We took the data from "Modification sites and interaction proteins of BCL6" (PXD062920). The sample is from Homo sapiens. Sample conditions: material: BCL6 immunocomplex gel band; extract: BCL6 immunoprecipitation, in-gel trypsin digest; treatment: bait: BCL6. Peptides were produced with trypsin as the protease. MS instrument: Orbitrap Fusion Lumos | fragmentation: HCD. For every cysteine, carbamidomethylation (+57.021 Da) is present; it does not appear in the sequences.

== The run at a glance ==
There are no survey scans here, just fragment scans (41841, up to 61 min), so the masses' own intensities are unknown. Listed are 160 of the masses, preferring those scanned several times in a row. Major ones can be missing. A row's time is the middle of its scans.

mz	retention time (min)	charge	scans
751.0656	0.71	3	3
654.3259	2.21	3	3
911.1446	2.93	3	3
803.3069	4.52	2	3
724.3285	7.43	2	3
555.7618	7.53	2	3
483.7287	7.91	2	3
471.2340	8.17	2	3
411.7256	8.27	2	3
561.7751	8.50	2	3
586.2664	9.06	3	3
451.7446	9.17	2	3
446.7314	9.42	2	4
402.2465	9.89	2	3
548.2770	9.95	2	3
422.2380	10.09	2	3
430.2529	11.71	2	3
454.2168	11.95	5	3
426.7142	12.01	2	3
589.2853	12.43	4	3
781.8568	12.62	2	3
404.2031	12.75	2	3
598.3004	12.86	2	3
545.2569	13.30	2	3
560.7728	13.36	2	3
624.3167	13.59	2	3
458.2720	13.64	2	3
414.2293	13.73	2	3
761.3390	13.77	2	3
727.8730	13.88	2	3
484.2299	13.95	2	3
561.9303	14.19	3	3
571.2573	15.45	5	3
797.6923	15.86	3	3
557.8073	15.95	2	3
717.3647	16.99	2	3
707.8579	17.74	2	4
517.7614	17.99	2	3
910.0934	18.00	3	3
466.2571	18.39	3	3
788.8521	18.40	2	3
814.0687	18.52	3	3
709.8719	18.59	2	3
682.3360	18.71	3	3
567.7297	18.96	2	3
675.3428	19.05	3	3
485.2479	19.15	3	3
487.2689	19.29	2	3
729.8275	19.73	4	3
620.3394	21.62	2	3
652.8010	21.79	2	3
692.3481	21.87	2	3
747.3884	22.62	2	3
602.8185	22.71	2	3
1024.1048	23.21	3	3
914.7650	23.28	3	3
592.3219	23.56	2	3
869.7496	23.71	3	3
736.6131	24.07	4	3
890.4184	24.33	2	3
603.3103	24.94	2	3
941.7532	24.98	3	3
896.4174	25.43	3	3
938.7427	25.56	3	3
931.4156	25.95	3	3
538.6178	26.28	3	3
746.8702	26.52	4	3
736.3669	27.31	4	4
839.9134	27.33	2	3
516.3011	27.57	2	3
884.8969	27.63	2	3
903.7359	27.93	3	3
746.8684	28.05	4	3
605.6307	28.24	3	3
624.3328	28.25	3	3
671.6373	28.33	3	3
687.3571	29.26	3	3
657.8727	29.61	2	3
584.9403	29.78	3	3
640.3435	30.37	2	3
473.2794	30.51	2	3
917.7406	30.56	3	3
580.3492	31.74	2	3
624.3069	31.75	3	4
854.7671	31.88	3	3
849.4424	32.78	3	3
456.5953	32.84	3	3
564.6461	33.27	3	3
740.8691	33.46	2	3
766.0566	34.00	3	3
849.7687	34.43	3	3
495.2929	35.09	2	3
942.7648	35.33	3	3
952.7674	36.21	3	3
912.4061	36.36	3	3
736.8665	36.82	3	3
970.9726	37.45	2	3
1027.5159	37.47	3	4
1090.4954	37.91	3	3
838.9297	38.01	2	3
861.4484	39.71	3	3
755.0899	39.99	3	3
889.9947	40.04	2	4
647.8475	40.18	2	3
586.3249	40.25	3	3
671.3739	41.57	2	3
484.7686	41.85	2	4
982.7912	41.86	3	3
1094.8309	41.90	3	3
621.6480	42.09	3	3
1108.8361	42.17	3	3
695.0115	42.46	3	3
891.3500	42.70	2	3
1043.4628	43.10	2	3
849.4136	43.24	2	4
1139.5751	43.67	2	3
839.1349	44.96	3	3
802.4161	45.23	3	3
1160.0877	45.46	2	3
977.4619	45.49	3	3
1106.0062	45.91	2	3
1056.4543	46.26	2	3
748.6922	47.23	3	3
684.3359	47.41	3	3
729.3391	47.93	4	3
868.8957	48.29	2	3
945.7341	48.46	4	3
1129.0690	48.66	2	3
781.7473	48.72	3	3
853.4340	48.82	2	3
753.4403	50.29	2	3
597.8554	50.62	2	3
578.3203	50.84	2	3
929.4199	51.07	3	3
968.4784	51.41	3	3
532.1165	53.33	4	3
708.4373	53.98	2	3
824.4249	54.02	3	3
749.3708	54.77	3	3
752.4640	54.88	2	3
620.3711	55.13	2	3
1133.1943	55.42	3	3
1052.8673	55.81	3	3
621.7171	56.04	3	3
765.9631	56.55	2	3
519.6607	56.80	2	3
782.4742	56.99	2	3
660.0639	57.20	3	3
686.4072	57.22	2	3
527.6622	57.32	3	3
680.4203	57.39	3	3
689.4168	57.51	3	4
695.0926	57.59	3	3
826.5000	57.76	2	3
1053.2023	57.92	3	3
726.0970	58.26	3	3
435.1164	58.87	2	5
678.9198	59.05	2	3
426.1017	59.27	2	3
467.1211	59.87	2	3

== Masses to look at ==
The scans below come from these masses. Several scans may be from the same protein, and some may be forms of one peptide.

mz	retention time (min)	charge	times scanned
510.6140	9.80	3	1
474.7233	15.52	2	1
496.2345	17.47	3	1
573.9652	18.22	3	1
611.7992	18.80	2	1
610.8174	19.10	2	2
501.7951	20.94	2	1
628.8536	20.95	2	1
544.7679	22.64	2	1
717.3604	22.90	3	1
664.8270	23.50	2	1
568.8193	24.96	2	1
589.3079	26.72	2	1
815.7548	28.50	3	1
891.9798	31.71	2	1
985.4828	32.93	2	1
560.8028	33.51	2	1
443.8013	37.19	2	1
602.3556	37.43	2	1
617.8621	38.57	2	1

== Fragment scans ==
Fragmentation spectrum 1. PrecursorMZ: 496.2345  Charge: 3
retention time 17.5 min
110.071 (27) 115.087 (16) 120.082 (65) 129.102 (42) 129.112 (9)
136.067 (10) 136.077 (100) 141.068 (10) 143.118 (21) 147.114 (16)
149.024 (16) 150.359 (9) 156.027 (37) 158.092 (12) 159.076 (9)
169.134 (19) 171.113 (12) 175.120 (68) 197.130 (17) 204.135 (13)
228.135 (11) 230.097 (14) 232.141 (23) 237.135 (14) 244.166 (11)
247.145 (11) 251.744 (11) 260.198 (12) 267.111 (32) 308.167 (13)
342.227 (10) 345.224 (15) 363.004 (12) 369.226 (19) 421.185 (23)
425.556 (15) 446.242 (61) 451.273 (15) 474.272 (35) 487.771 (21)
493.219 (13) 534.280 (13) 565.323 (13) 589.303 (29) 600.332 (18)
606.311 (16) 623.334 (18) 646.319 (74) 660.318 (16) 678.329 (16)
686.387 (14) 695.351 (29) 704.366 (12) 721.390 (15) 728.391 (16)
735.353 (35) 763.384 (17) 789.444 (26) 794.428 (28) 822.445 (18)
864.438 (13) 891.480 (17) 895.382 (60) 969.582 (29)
Peaks accounted for:
  175.120 y1
  232.141 y2
  345.224 y3
  474.272 y4
  589.303 y5
  646.319 y6
  267.111 b2
  421.185 b4
  678.329 b7
  158.092 y1-17
  660.318 b7-18
  228.135 int. GLG
  110.071 imm(H)
  136.077 imm(Y)
ID: HEPGLGSYGDELGR (confidence 0.99)
Protein: Hypermethylated in cancer 1 protein (HIC1, Q14526)

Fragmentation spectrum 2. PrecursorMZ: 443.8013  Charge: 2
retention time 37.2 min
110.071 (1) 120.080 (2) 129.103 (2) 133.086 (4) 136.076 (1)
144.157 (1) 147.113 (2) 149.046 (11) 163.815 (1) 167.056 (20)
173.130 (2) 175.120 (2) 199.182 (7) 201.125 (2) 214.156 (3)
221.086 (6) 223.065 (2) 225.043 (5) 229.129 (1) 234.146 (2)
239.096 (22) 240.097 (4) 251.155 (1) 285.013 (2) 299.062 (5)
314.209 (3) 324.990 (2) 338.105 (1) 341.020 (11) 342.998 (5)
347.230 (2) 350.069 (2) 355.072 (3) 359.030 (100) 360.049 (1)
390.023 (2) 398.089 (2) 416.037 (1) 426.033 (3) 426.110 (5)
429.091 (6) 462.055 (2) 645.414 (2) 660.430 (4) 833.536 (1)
Peaks accounted for:
  147.113 y1
  234.146 y2
  347.230 y3
  660.430 y6
  314.209 b3
  129.103 y1-18
  199.182 a2
ID: LLSILLSK (confidence 0.35); alternatively ILSILLSK (confidence 0.35); alternatively something unlisted (confidence 0.30)
The sequence fits with Ile and with Leu.
Protein: A-kinase anchor protein 17A (AKAP17A, Q02040) (or a close relative), if the peptide is right

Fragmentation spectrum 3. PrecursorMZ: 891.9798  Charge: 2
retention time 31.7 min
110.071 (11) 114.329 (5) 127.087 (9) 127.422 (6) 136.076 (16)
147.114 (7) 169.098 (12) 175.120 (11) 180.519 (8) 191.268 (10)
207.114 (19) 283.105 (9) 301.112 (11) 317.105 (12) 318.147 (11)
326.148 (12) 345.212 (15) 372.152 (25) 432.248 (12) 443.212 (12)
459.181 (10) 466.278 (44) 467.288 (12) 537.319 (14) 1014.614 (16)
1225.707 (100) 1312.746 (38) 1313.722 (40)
Peaks accounted for:
  175.120 y1
  466.278 y4
  537.319 y5
  1014.614 y10
  1225.707 y13
  1312.746 y14
  301.112 b4
  372.152 b5
  283.105 b4-18
  169.098 int. AP
ID: GGDAAVSPGGPPLGLAPPPR (confidence 0.90)
Protein: Hypermethylated in cancer 1 protein (HIC1, Q14526)

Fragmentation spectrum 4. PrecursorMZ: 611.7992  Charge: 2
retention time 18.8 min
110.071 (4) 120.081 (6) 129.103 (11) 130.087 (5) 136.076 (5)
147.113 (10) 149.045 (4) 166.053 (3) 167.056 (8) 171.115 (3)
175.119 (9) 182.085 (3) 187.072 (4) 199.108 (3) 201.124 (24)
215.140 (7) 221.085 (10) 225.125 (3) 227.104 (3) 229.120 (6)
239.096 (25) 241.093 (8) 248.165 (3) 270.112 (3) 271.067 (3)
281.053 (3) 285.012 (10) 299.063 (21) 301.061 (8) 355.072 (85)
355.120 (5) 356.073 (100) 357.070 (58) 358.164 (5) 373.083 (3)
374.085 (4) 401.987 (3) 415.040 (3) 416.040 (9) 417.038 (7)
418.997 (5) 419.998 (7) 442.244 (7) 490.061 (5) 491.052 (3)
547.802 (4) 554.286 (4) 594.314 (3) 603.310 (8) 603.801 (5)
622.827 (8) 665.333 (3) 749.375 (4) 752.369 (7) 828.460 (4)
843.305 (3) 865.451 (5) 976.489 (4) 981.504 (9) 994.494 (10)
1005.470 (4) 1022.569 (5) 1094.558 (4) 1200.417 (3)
Peaks accounted for:
  147.113 y1
  665.333 y6
  752.369 y7
  865.451 y8
  994.494 y9
  554.286 y10^2
  229.120 b2
  358.164 b3
  1005.470 b9
  129.103 y1-18
  130.087 y1-17
  976.489 y9-18
  201.124 a2
ID: DIELSPEAQAK with a sodium ion in place of a proton (+21.982 Da); the site is not settled (confidence 0.40); alternatively something unlisted (confidence 0.60)
Protein: Monofunctional C1-tetrahydrofolate synthase, mitochondrial (MTHFD1L, Q6UB35), if the peptide is right

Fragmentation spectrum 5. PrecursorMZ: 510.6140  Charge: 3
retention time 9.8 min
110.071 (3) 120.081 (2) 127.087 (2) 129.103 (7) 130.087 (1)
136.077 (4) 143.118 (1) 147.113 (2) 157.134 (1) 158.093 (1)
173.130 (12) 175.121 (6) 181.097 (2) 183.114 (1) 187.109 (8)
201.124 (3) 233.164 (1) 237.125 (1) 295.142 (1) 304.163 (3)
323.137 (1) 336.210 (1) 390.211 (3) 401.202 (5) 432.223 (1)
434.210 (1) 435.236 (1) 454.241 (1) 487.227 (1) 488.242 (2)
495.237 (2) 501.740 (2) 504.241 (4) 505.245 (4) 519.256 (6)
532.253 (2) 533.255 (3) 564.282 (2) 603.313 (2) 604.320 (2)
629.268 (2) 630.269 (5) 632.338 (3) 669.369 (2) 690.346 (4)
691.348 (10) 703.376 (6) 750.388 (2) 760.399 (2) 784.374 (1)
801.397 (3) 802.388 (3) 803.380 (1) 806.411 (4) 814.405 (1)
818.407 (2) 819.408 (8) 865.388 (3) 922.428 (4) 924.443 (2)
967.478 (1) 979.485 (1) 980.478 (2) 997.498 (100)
Peaks accounted for:
  175.121 y1
  304.163 y2
  432.223 y3
  519.256 y4
  632.338 y5
  703.376 y6
  129.103 b2^2
  158.093 y1-17
  814.405 y7-17
  669.369 b12-18^2
ID: KKEEALQALSQER (confidence 0.90)
Protein: Pleckstrin homology-like domain family B member 3 (PHLDB3, Q6NSJ2)
Likely interfering peptide: SLQSVAEER (2+, m/z 509.76): b2 201.124, y4 504.241, y5 603.313, y6 690.346, y7 818.407

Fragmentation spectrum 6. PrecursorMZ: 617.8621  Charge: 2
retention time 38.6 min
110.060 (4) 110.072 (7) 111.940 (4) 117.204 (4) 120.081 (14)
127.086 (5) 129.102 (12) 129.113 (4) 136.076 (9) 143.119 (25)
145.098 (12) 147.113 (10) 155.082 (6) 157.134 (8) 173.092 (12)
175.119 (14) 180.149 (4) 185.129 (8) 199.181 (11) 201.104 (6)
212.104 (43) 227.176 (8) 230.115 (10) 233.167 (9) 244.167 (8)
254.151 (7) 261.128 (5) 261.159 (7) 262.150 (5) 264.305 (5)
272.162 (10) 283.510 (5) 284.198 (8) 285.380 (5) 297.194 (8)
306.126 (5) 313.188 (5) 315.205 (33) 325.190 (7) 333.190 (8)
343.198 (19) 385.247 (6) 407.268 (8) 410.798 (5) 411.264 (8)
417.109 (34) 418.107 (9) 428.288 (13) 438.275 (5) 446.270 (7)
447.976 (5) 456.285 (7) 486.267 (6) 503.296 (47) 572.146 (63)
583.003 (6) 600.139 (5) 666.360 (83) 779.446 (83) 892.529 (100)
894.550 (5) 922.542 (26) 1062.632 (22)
Peaks accounted for:
  175.119 y1
  262.150 y2
  333.190 y3
  446.270 y4
  503.296 y5
  666.360 y6
  779.446 y7
  892.529 y8
  1062.632 y10
  173.092 b2
  230.115 b3
  343.198 b4
  456.285 b5
  486.267 y5-17
  155.082 b2-18
  212.104 b3-18
  325.190 b4-18
  438.275 b5-18
  145.098 a2
  315.205 a4
  428.288 a5
  157.134 int. LA-28
  185.129 int. LA
  199.181 int. IL-28
  227.176 int. IL
  254.151 int. TGI-18
  272.162 int. TGI
  284.198 int. GIL
  385.247 int. TGIL
  129.113 imm(R)
  136.076 imm(Y)
ID: ATGILLYGLASR (confidence 0.99)
Protein: Glutamine--tRNA ligase (QARS1, P47897)

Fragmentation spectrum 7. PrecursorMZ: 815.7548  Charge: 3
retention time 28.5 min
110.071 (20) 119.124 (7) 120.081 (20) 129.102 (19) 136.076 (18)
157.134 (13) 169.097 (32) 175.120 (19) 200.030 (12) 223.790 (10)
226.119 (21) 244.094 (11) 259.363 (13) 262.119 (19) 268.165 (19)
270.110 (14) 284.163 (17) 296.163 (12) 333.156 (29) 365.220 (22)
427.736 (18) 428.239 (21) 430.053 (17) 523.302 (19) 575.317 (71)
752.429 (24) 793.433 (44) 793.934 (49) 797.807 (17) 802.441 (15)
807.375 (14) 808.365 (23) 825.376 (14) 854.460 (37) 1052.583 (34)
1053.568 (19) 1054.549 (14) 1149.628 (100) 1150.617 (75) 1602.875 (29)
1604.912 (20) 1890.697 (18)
Peaks accounted for:
  175.120 y1
  523.302 y5
  854.460 y8
  427.736 y8^2
  1052.583 y10
  1149.628 y11
  575.317 y11^2
  1602.875 y16
  793.433 y16-17^2
  270.110 b3-18
  825.376 b10-18
  169.097 int. PA
  226.119 int. GPA
  268.165 int. PAV
  296.163 int. PPT
  365.220 int. PAVP
  110.071 imm(H)
  793.934 y16-17^2 iso1
ID: GTEGSSGPAVPAITAPPTPPHPPGPR (confidence 0.60); alternatively something unlisted (confidence 0.40)
Protein: Pleckstrin homology-like domain family B member 3 (PHLDB3, Q6NSJ2), if the peptide is right

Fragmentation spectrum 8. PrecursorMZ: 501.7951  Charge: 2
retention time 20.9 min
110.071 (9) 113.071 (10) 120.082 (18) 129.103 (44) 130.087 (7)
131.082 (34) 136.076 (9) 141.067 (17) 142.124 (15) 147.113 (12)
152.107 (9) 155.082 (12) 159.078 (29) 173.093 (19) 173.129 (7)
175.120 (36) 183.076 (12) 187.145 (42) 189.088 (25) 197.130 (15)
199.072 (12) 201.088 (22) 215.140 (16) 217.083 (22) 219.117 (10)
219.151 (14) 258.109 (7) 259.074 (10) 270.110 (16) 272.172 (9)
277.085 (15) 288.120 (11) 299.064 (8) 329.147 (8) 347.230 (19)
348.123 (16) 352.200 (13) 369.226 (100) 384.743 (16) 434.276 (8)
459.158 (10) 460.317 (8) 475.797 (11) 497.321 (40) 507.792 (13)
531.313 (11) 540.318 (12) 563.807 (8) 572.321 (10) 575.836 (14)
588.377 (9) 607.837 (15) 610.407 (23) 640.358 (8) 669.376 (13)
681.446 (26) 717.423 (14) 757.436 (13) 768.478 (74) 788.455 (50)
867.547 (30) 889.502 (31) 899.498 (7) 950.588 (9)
Peaks accounted for:
  147.113 y1
  347.230 y3
  460.317 y4
  588.377 y5
  717.423 y6
  788.455 y7
  889.502 y8
  215.140 b2
  129.103 y1-18
  130.087 y1-17
  197.130 b2-18
  187.145 a2
ID: LTAEQLSLK (confidence 0.99)
Protein: Hypermethylated in cancer 1 protein (HIC1, Q14526)
Likely interfering peptide: ASEAEM[+15.9949]VSAIKPPR (3+, m/z 501.26): b2 159.078, y1 175.120, y2 272.172, b3 288.120, y3 369.226, y4 497.321, y5 610.407, y6 681.446, y7 768.478, y8 867.547

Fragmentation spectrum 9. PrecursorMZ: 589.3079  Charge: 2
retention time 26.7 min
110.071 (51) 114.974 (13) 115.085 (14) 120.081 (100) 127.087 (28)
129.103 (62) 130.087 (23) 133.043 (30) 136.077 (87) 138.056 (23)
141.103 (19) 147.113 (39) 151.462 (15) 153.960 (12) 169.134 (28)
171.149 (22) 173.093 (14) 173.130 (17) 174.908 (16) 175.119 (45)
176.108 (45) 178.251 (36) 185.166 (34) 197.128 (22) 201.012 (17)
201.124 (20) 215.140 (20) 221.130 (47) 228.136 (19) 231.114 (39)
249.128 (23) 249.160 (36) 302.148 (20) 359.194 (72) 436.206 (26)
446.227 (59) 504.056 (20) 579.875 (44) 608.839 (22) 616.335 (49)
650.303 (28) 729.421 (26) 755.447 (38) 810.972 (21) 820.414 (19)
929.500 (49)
Peaks accounted for:
  147.113 y1
  359.194 y3
  446.227 y4
  616.335 y6
  729.421 y7
  929.500 y9
  249.128 b2
  129.103 y1-18
  130.087 y1-17
  231.114 b2-18
  302.148 b3-18
  221.130 a2
  120.081 imm(F)
ID: FTAELGLSPDK (confidence 0.99)
Protein: Hypermethylated in cancer 1 protein (HIC1, Q14526)

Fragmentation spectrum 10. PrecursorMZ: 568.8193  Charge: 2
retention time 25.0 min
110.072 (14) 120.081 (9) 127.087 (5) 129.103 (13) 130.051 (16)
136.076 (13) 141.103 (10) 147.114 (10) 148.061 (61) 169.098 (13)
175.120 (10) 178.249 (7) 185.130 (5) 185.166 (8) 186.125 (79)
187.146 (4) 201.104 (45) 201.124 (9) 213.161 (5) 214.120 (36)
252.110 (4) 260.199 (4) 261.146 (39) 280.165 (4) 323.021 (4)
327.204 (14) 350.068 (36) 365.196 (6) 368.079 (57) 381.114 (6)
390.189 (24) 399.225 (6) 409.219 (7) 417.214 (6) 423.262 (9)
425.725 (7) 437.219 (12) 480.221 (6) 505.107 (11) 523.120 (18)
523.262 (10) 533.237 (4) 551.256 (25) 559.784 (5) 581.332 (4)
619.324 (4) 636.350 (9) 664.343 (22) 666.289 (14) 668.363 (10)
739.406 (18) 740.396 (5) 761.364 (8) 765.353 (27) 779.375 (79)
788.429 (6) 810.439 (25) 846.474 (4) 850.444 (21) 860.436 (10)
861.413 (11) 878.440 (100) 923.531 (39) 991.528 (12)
Peaks accounted for:
  147.114 y1
  260.199 y2
  423.262 y3
  581.332 y5
  668.363 y6
  739.406 y7
  810.439 y8
  923.531 y9
  214.120 b2
  327.204 b3
  129.103 y1-18
  186.125 a2
  136.076 imm(Y)
ID: NVLAASSAYLK (confidence 0.99)
Protein: Hypermethylated in cancer 1 protein (HIC1, Q14526)

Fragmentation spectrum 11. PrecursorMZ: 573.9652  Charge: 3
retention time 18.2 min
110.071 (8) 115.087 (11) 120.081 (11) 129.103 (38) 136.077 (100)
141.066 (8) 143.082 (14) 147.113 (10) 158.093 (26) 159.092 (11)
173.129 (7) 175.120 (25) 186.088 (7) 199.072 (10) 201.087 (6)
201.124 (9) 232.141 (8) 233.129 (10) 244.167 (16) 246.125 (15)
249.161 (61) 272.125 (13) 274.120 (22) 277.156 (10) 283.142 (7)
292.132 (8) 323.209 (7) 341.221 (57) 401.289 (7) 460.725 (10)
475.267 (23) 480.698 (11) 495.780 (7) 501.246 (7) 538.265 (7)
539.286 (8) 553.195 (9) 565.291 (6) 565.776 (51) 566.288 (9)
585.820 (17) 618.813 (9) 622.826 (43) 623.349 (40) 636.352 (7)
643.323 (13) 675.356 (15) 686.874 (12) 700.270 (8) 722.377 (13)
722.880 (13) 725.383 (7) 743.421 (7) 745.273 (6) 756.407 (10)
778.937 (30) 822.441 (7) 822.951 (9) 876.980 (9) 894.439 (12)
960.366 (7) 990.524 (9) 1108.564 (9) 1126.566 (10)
Peaks accounted for:
  175.120 y1
  232.141 y2
  501.246 y5
  643.323 y7
  756.407 y8
  618.813 y13^2
  675.356 y14^2
  143.082 b2
  272.125 b3
  539.286 b11^2
  158.093 y1-17
  115.087 a2
  110.071 imm(H)
ID: AAEVLSQGAHLAAGPDGR (confidence 0.99)
Protein: Hypermethylated in cancer 1 protein (HIC1, Q14526)

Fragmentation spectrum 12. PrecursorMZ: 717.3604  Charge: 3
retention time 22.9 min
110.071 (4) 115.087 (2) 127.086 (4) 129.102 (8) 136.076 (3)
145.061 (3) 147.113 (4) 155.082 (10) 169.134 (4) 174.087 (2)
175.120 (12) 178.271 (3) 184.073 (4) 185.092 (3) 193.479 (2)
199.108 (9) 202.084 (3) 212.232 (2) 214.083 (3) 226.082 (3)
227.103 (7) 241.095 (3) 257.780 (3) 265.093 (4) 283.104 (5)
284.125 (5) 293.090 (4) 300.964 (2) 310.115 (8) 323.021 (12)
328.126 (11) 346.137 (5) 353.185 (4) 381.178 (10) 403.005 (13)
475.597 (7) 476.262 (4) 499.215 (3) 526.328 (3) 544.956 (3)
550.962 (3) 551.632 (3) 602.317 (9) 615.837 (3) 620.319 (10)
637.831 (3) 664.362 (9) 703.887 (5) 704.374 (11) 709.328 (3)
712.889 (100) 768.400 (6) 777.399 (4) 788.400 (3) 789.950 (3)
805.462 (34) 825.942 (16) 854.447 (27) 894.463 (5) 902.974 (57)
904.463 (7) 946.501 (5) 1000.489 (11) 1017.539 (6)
Peaks accounted for:
  175.120 y1
  805.462 y7
  1017.539 y9
  615.837 y11^2
  664.362 y12^2
  712.889 y13^2
  825.942 y15^2
  854.447 y16^2
  902.974 y17^2
  946.501 y18^2
  202.084 b3
  346.137 b5
  703.887 y13-18^2
  704.374 y13-17^2
  768.400 y14-18^2
  894.463 y17-17^2
  184.073 b3-18
  241.095 b4-18
  328.126 b5-18
  174.087 a3
  127.086 int. PG-28
  145.061 int. GS
  155.082 int. PG
  185.092 int. SP
  199.108 int. PE-28
  227.103 int. PE
  284.125 int. GPE
  381.178 int. PGPE
  620.319 int. PPGRPD
  136.076 imm(Y)
ID: GGSGSPGPEPPGRPDGPSLLYR (confidence 0.99)
Protein: Hypermethylated in cancer 1 protein (HIC1, Q14526)

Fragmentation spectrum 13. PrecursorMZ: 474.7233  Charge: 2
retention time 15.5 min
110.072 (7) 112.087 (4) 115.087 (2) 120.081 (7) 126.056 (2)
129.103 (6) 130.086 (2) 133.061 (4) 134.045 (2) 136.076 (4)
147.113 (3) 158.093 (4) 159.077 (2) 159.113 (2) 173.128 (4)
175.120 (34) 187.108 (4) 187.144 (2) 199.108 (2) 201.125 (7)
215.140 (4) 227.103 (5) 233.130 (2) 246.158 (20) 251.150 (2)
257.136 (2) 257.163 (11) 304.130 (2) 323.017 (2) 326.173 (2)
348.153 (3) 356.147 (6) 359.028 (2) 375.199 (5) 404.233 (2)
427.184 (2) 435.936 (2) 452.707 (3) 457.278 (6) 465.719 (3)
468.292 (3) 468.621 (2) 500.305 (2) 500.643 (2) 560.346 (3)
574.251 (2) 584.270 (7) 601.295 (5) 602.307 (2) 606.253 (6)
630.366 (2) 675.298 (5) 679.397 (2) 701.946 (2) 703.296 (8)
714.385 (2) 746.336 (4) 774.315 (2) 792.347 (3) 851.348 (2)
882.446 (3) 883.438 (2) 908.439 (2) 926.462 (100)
Peaks accounted for:
  175.120 y1
  246.158 y2
  375.199 y3
  574.251 b5
  703.296 b6
  158.093 y1-17
  675.298 a6
  465.719 precursor-18^2
  112.087 imm(R-17)
ID: QSQETEAR (confidence 0.15); alternatively AEFPEEAR (confidence 0.10); alternatively something unlisted (confidence 0.75)
Different peptides fit this precursor.
Protein: Zinc finger protein 638 (ZNF638, Q14966), if the peptide is right

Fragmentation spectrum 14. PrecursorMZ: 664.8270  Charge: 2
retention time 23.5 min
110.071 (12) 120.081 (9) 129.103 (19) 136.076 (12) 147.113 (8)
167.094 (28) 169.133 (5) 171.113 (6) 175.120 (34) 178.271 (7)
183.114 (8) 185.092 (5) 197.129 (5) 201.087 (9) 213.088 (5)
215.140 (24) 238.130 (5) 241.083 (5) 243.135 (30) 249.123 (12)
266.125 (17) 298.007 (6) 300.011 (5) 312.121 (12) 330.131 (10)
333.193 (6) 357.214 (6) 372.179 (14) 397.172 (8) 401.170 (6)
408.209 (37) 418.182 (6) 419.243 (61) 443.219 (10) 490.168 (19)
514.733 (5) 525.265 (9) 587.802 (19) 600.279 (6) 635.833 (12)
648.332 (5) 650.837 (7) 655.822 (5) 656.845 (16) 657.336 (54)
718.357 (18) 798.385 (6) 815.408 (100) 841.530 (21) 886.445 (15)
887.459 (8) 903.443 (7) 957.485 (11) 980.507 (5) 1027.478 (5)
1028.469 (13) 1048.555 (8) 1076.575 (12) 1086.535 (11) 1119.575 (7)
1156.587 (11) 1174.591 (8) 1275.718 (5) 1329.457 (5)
Peaks accounted for:
  175.120 y1
  419.243 y3
  718.357 y6
  815.408 y7
  408.209 y7^2
  886.445 y8
  957.485 y9
  1086.535 y10
  243.135 b2
  372.179 b3
  443.219 b4
  798.385 y7-17
  215.140 a2
  655.822 precursor-18^2
  185.092 int. PS
  201.087 int. EA
  213.088 int. DP
  312.121 int. EEA-18
  330.131 int. EEA
  397.172 int. PPSD
  401.170 int. EEAA
  120.081 imm(F)
ID: LEEAAPPSDPFR (confidence 0.99)
Protein: Hypermethylated in cancer 1 protein (HIC1, Q14526)

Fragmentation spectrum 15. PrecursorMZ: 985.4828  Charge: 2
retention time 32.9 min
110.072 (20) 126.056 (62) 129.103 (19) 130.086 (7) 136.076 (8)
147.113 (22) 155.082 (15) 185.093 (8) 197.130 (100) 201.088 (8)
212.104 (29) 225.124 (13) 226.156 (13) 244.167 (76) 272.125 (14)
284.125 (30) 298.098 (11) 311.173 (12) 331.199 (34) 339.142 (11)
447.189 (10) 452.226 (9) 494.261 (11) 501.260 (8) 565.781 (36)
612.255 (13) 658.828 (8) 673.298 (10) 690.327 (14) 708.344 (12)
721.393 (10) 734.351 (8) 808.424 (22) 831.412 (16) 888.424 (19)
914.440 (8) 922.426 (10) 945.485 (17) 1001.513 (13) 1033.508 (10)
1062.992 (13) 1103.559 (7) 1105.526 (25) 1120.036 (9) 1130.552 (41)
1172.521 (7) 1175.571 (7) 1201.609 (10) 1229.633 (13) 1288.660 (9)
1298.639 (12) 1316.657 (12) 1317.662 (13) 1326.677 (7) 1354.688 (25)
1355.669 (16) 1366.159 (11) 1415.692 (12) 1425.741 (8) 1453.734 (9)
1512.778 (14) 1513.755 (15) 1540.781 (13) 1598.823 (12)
Peaks accounted for:
  147.113 y1
  734.351 y8
  831.412 y9
  888.424 y10
  1001.513 y11
  501.260 y11^2
  201.088 b2
  272.125 b3
  129.103 y1-18
  130.086 y1-17
ID: AEAAEVAAGAAGLGPPFGGGGDK (confidence 0.90)
Protein: Hypermethylated in cancer 1 protein (HIC1, Q14526)

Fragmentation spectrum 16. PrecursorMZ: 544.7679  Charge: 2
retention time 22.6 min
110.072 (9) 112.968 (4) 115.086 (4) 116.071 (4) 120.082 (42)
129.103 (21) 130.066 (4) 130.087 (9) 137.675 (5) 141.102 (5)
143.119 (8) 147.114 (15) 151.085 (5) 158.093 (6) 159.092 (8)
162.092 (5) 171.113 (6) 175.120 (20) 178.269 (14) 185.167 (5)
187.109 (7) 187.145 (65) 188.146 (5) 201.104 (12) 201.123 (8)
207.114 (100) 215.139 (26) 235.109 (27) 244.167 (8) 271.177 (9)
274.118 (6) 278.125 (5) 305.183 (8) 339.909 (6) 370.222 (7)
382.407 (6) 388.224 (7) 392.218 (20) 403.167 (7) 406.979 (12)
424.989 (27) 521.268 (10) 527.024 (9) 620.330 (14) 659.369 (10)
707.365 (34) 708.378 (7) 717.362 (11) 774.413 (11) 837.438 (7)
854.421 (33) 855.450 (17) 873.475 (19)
Peaks accounted for:
  147.114 y1
  305.183 y3
  392.218 y4
  521.268 y5
  620.330 y6
  707.365 y7
  854.421 y8
  235.109 b2
  129.103 y1-18
  130.087 y1-17
  207.114 a2
  120.082 imm(F)
ID: SFFSVESGTK (confidence 0.99)
Protein: Zinc finger protein 638 (ZNF638, Q14966)

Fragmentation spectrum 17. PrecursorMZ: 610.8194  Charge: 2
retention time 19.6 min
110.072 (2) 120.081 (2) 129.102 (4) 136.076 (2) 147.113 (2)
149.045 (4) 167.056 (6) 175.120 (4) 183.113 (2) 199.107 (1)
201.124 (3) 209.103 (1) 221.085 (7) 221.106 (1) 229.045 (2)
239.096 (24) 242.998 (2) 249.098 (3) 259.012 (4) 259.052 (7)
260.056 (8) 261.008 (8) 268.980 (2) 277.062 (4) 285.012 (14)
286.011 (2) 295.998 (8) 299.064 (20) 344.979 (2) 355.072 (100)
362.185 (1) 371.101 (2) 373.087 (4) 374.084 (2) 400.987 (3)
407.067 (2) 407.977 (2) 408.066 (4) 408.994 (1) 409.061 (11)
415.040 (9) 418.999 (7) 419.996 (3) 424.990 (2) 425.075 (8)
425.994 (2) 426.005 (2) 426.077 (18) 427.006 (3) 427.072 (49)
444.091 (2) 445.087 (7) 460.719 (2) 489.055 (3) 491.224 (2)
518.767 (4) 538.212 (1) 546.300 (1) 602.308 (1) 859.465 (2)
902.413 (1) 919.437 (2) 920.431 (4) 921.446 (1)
Peaks accounted for: none made
ID: unknown

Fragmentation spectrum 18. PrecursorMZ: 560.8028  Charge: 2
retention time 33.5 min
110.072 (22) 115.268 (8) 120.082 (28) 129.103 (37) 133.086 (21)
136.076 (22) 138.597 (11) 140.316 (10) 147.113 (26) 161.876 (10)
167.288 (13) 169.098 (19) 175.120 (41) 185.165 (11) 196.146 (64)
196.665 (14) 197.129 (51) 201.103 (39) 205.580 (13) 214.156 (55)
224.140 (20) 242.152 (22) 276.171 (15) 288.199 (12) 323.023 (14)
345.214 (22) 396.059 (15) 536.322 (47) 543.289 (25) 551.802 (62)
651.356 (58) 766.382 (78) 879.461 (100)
Peaks accounted for:
  175.120 y1
  276.171 y2
  536.322 y4
  651.356 y5
  766.382 y6
  879.461 y7
  242.152 b2
  224.140 b2-18
  214.156 a2
  551.802 precursor-18^2
  120.082 imm(F)
ID: QIIDDFITR (confidence 0.99)
Protein: DnaJ homolog subfamily C member 16 (DNAJC16, Q9Y2G8)

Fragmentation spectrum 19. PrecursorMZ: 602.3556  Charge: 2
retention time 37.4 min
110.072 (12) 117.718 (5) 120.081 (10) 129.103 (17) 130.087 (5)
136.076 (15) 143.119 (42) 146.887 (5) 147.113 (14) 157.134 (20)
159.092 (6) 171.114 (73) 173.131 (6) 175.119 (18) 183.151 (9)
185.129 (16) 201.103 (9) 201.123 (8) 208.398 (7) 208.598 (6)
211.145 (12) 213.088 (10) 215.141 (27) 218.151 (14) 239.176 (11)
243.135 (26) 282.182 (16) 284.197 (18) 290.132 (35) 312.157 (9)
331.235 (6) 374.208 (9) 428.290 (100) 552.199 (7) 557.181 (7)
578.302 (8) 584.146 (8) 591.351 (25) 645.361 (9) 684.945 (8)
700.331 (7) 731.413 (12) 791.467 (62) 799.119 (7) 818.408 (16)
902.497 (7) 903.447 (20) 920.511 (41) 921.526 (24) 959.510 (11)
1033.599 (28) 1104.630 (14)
Peaks accounted for:
  147.113 y1
  218.151 y2
  331.235 y3
  428.290 y4
  591.351 y5
  791.467 y7
  920.511 y8
  1033.599 y9
  1104.630 y10
  171.114 b2
  284.197 b3
  129.103 y1-18
  130.087 y1-17
  201.123 y2-17
  902.497 y8-18
  143.119 a2
  157.134 int. AL-28
  183.151 int. PL-28
  185.129 int. AL
  211.145 int. PL
  215.141 int. LE-28
  243.135 int. LE
  282.182 int. PLA
  374.208 int. LYP
  136.076 imm(Y)
ID: VALESLYPLAK (confidence 0.99)
Protein: Hypermethylated in cancer 1 protein (HIC1, Q14526)

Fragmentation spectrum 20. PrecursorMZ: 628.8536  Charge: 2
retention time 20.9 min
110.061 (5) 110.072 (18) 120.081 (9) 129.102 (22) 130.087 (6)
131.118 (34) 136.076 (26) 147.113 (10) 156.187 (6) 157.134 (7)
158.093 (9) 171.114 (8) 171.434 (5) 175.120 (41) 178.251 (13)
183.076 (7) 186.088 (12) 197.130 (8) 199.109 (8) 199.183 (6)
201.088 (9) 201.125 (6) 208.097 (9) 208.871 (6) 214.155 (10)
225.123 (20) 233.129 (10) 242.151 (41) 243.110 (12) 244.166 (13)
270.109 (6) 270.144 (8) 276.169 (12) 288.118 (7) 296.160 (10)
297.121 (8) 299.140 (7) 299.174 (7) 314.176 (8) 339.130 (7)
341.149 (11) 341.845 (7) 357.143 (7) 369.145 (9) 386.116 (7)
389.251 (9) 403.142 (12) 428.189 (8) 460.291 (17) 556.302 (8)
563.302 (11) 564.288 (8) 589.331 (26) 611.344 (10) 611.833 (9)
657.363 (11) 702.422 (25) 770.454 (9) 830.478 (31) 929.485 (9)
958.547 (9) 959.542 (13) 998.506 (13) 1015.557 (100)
Peaks accounted for:
  175.120 y1
  276.169 y2
  389.251 y3
  460.291 y4
  589.331 y5
  702.422 y6
  830.478 y7
  958.547 y8
  1015.557 y9
  242.151 b2
  299.174 b3
  158.093 y1-17
  563.302 y10-18^2
  225.123 b2-17
  214.155 a2
  183.076 int. EA-18
  186.088 int. QG
  201.088 int. EA
ID: LQGQQLEALTR (confidence 0.99)
Protein: Pleckstrin homology-like domain family B member 3 (PHLDB3, Q6NSJ2)

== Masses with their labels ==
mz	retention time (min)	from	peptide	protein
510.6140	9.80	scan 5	KKEEALQALSQER	PHLDB3
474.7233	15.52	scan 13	QSQETEAR (only a guess)	ZNF638, if the peptide is right
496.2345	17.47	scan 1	HEPGLGSYGDELGR	HIC1
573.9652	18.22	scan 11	AAEVLSQGAHLAAGPDGR	HIC1
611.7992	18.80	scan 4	DIELSPEAQAK with a sodium ion in place of a proton (+21.982 Da); the site is not settled (only a guess)	MTHFD1L, if the peptide is right
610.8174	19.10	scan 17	no label	-
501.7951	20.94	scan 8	LTAEQLSLK	HIC1
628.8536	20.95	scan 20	LQGQQLEALTR	PHLDB3
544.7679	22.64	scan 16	SFFSVESGTK	ZNF638
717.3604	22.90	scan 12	GGSGSPGPEPPGRPDGPSLLYR	HIC1
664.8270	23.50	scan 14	LEEAAPPSDPFR	HIC1
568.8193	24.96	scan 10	NVLAASSAYLK	HIC1
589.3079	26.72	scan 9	FTAELGLSPDK	HIC1
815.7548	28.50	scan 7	GTEGSSGPAVPAITAPPTPPHPPGPR (uncertain)	PHLDB3, if the peptide is right
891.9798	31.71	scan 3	GGDAAVSPGGPPLGLAPPPR	HIC1
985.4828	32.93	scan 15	AEAAEVAAGAAGLGPPFGGGGDK	HIC1
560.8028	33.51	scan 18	QIIDDFITR	DNAJC16
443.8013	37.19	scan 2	LLSILLSK (only a guess)	AKAP17A (or a close relative), if the peptide is right
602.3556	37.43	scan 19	VALESLYPLAK	HIC1
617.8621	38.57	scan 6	ATGILLYGLASR	QARS1

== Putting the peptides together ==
- Scans 1, 3, 8, 9, 10, 11, 12, 14, 15 and 19: 10 peptides of Hypermethylated in cancer 1 protein (HIC1, Q14526). These scans cover residues 63-73, 297-330, 334-347, 360-379, 470-492, 655-663 and 686-725 of its 733 residues.
- Scans 5 and 20: 2 peptides of Pleckstrin homology-like domain family B member 3 (PHLDB3, Q6NSJ2). These scans cover residues 101-111 and 307-319 of its 640 residues. Scan 7 may belong here too.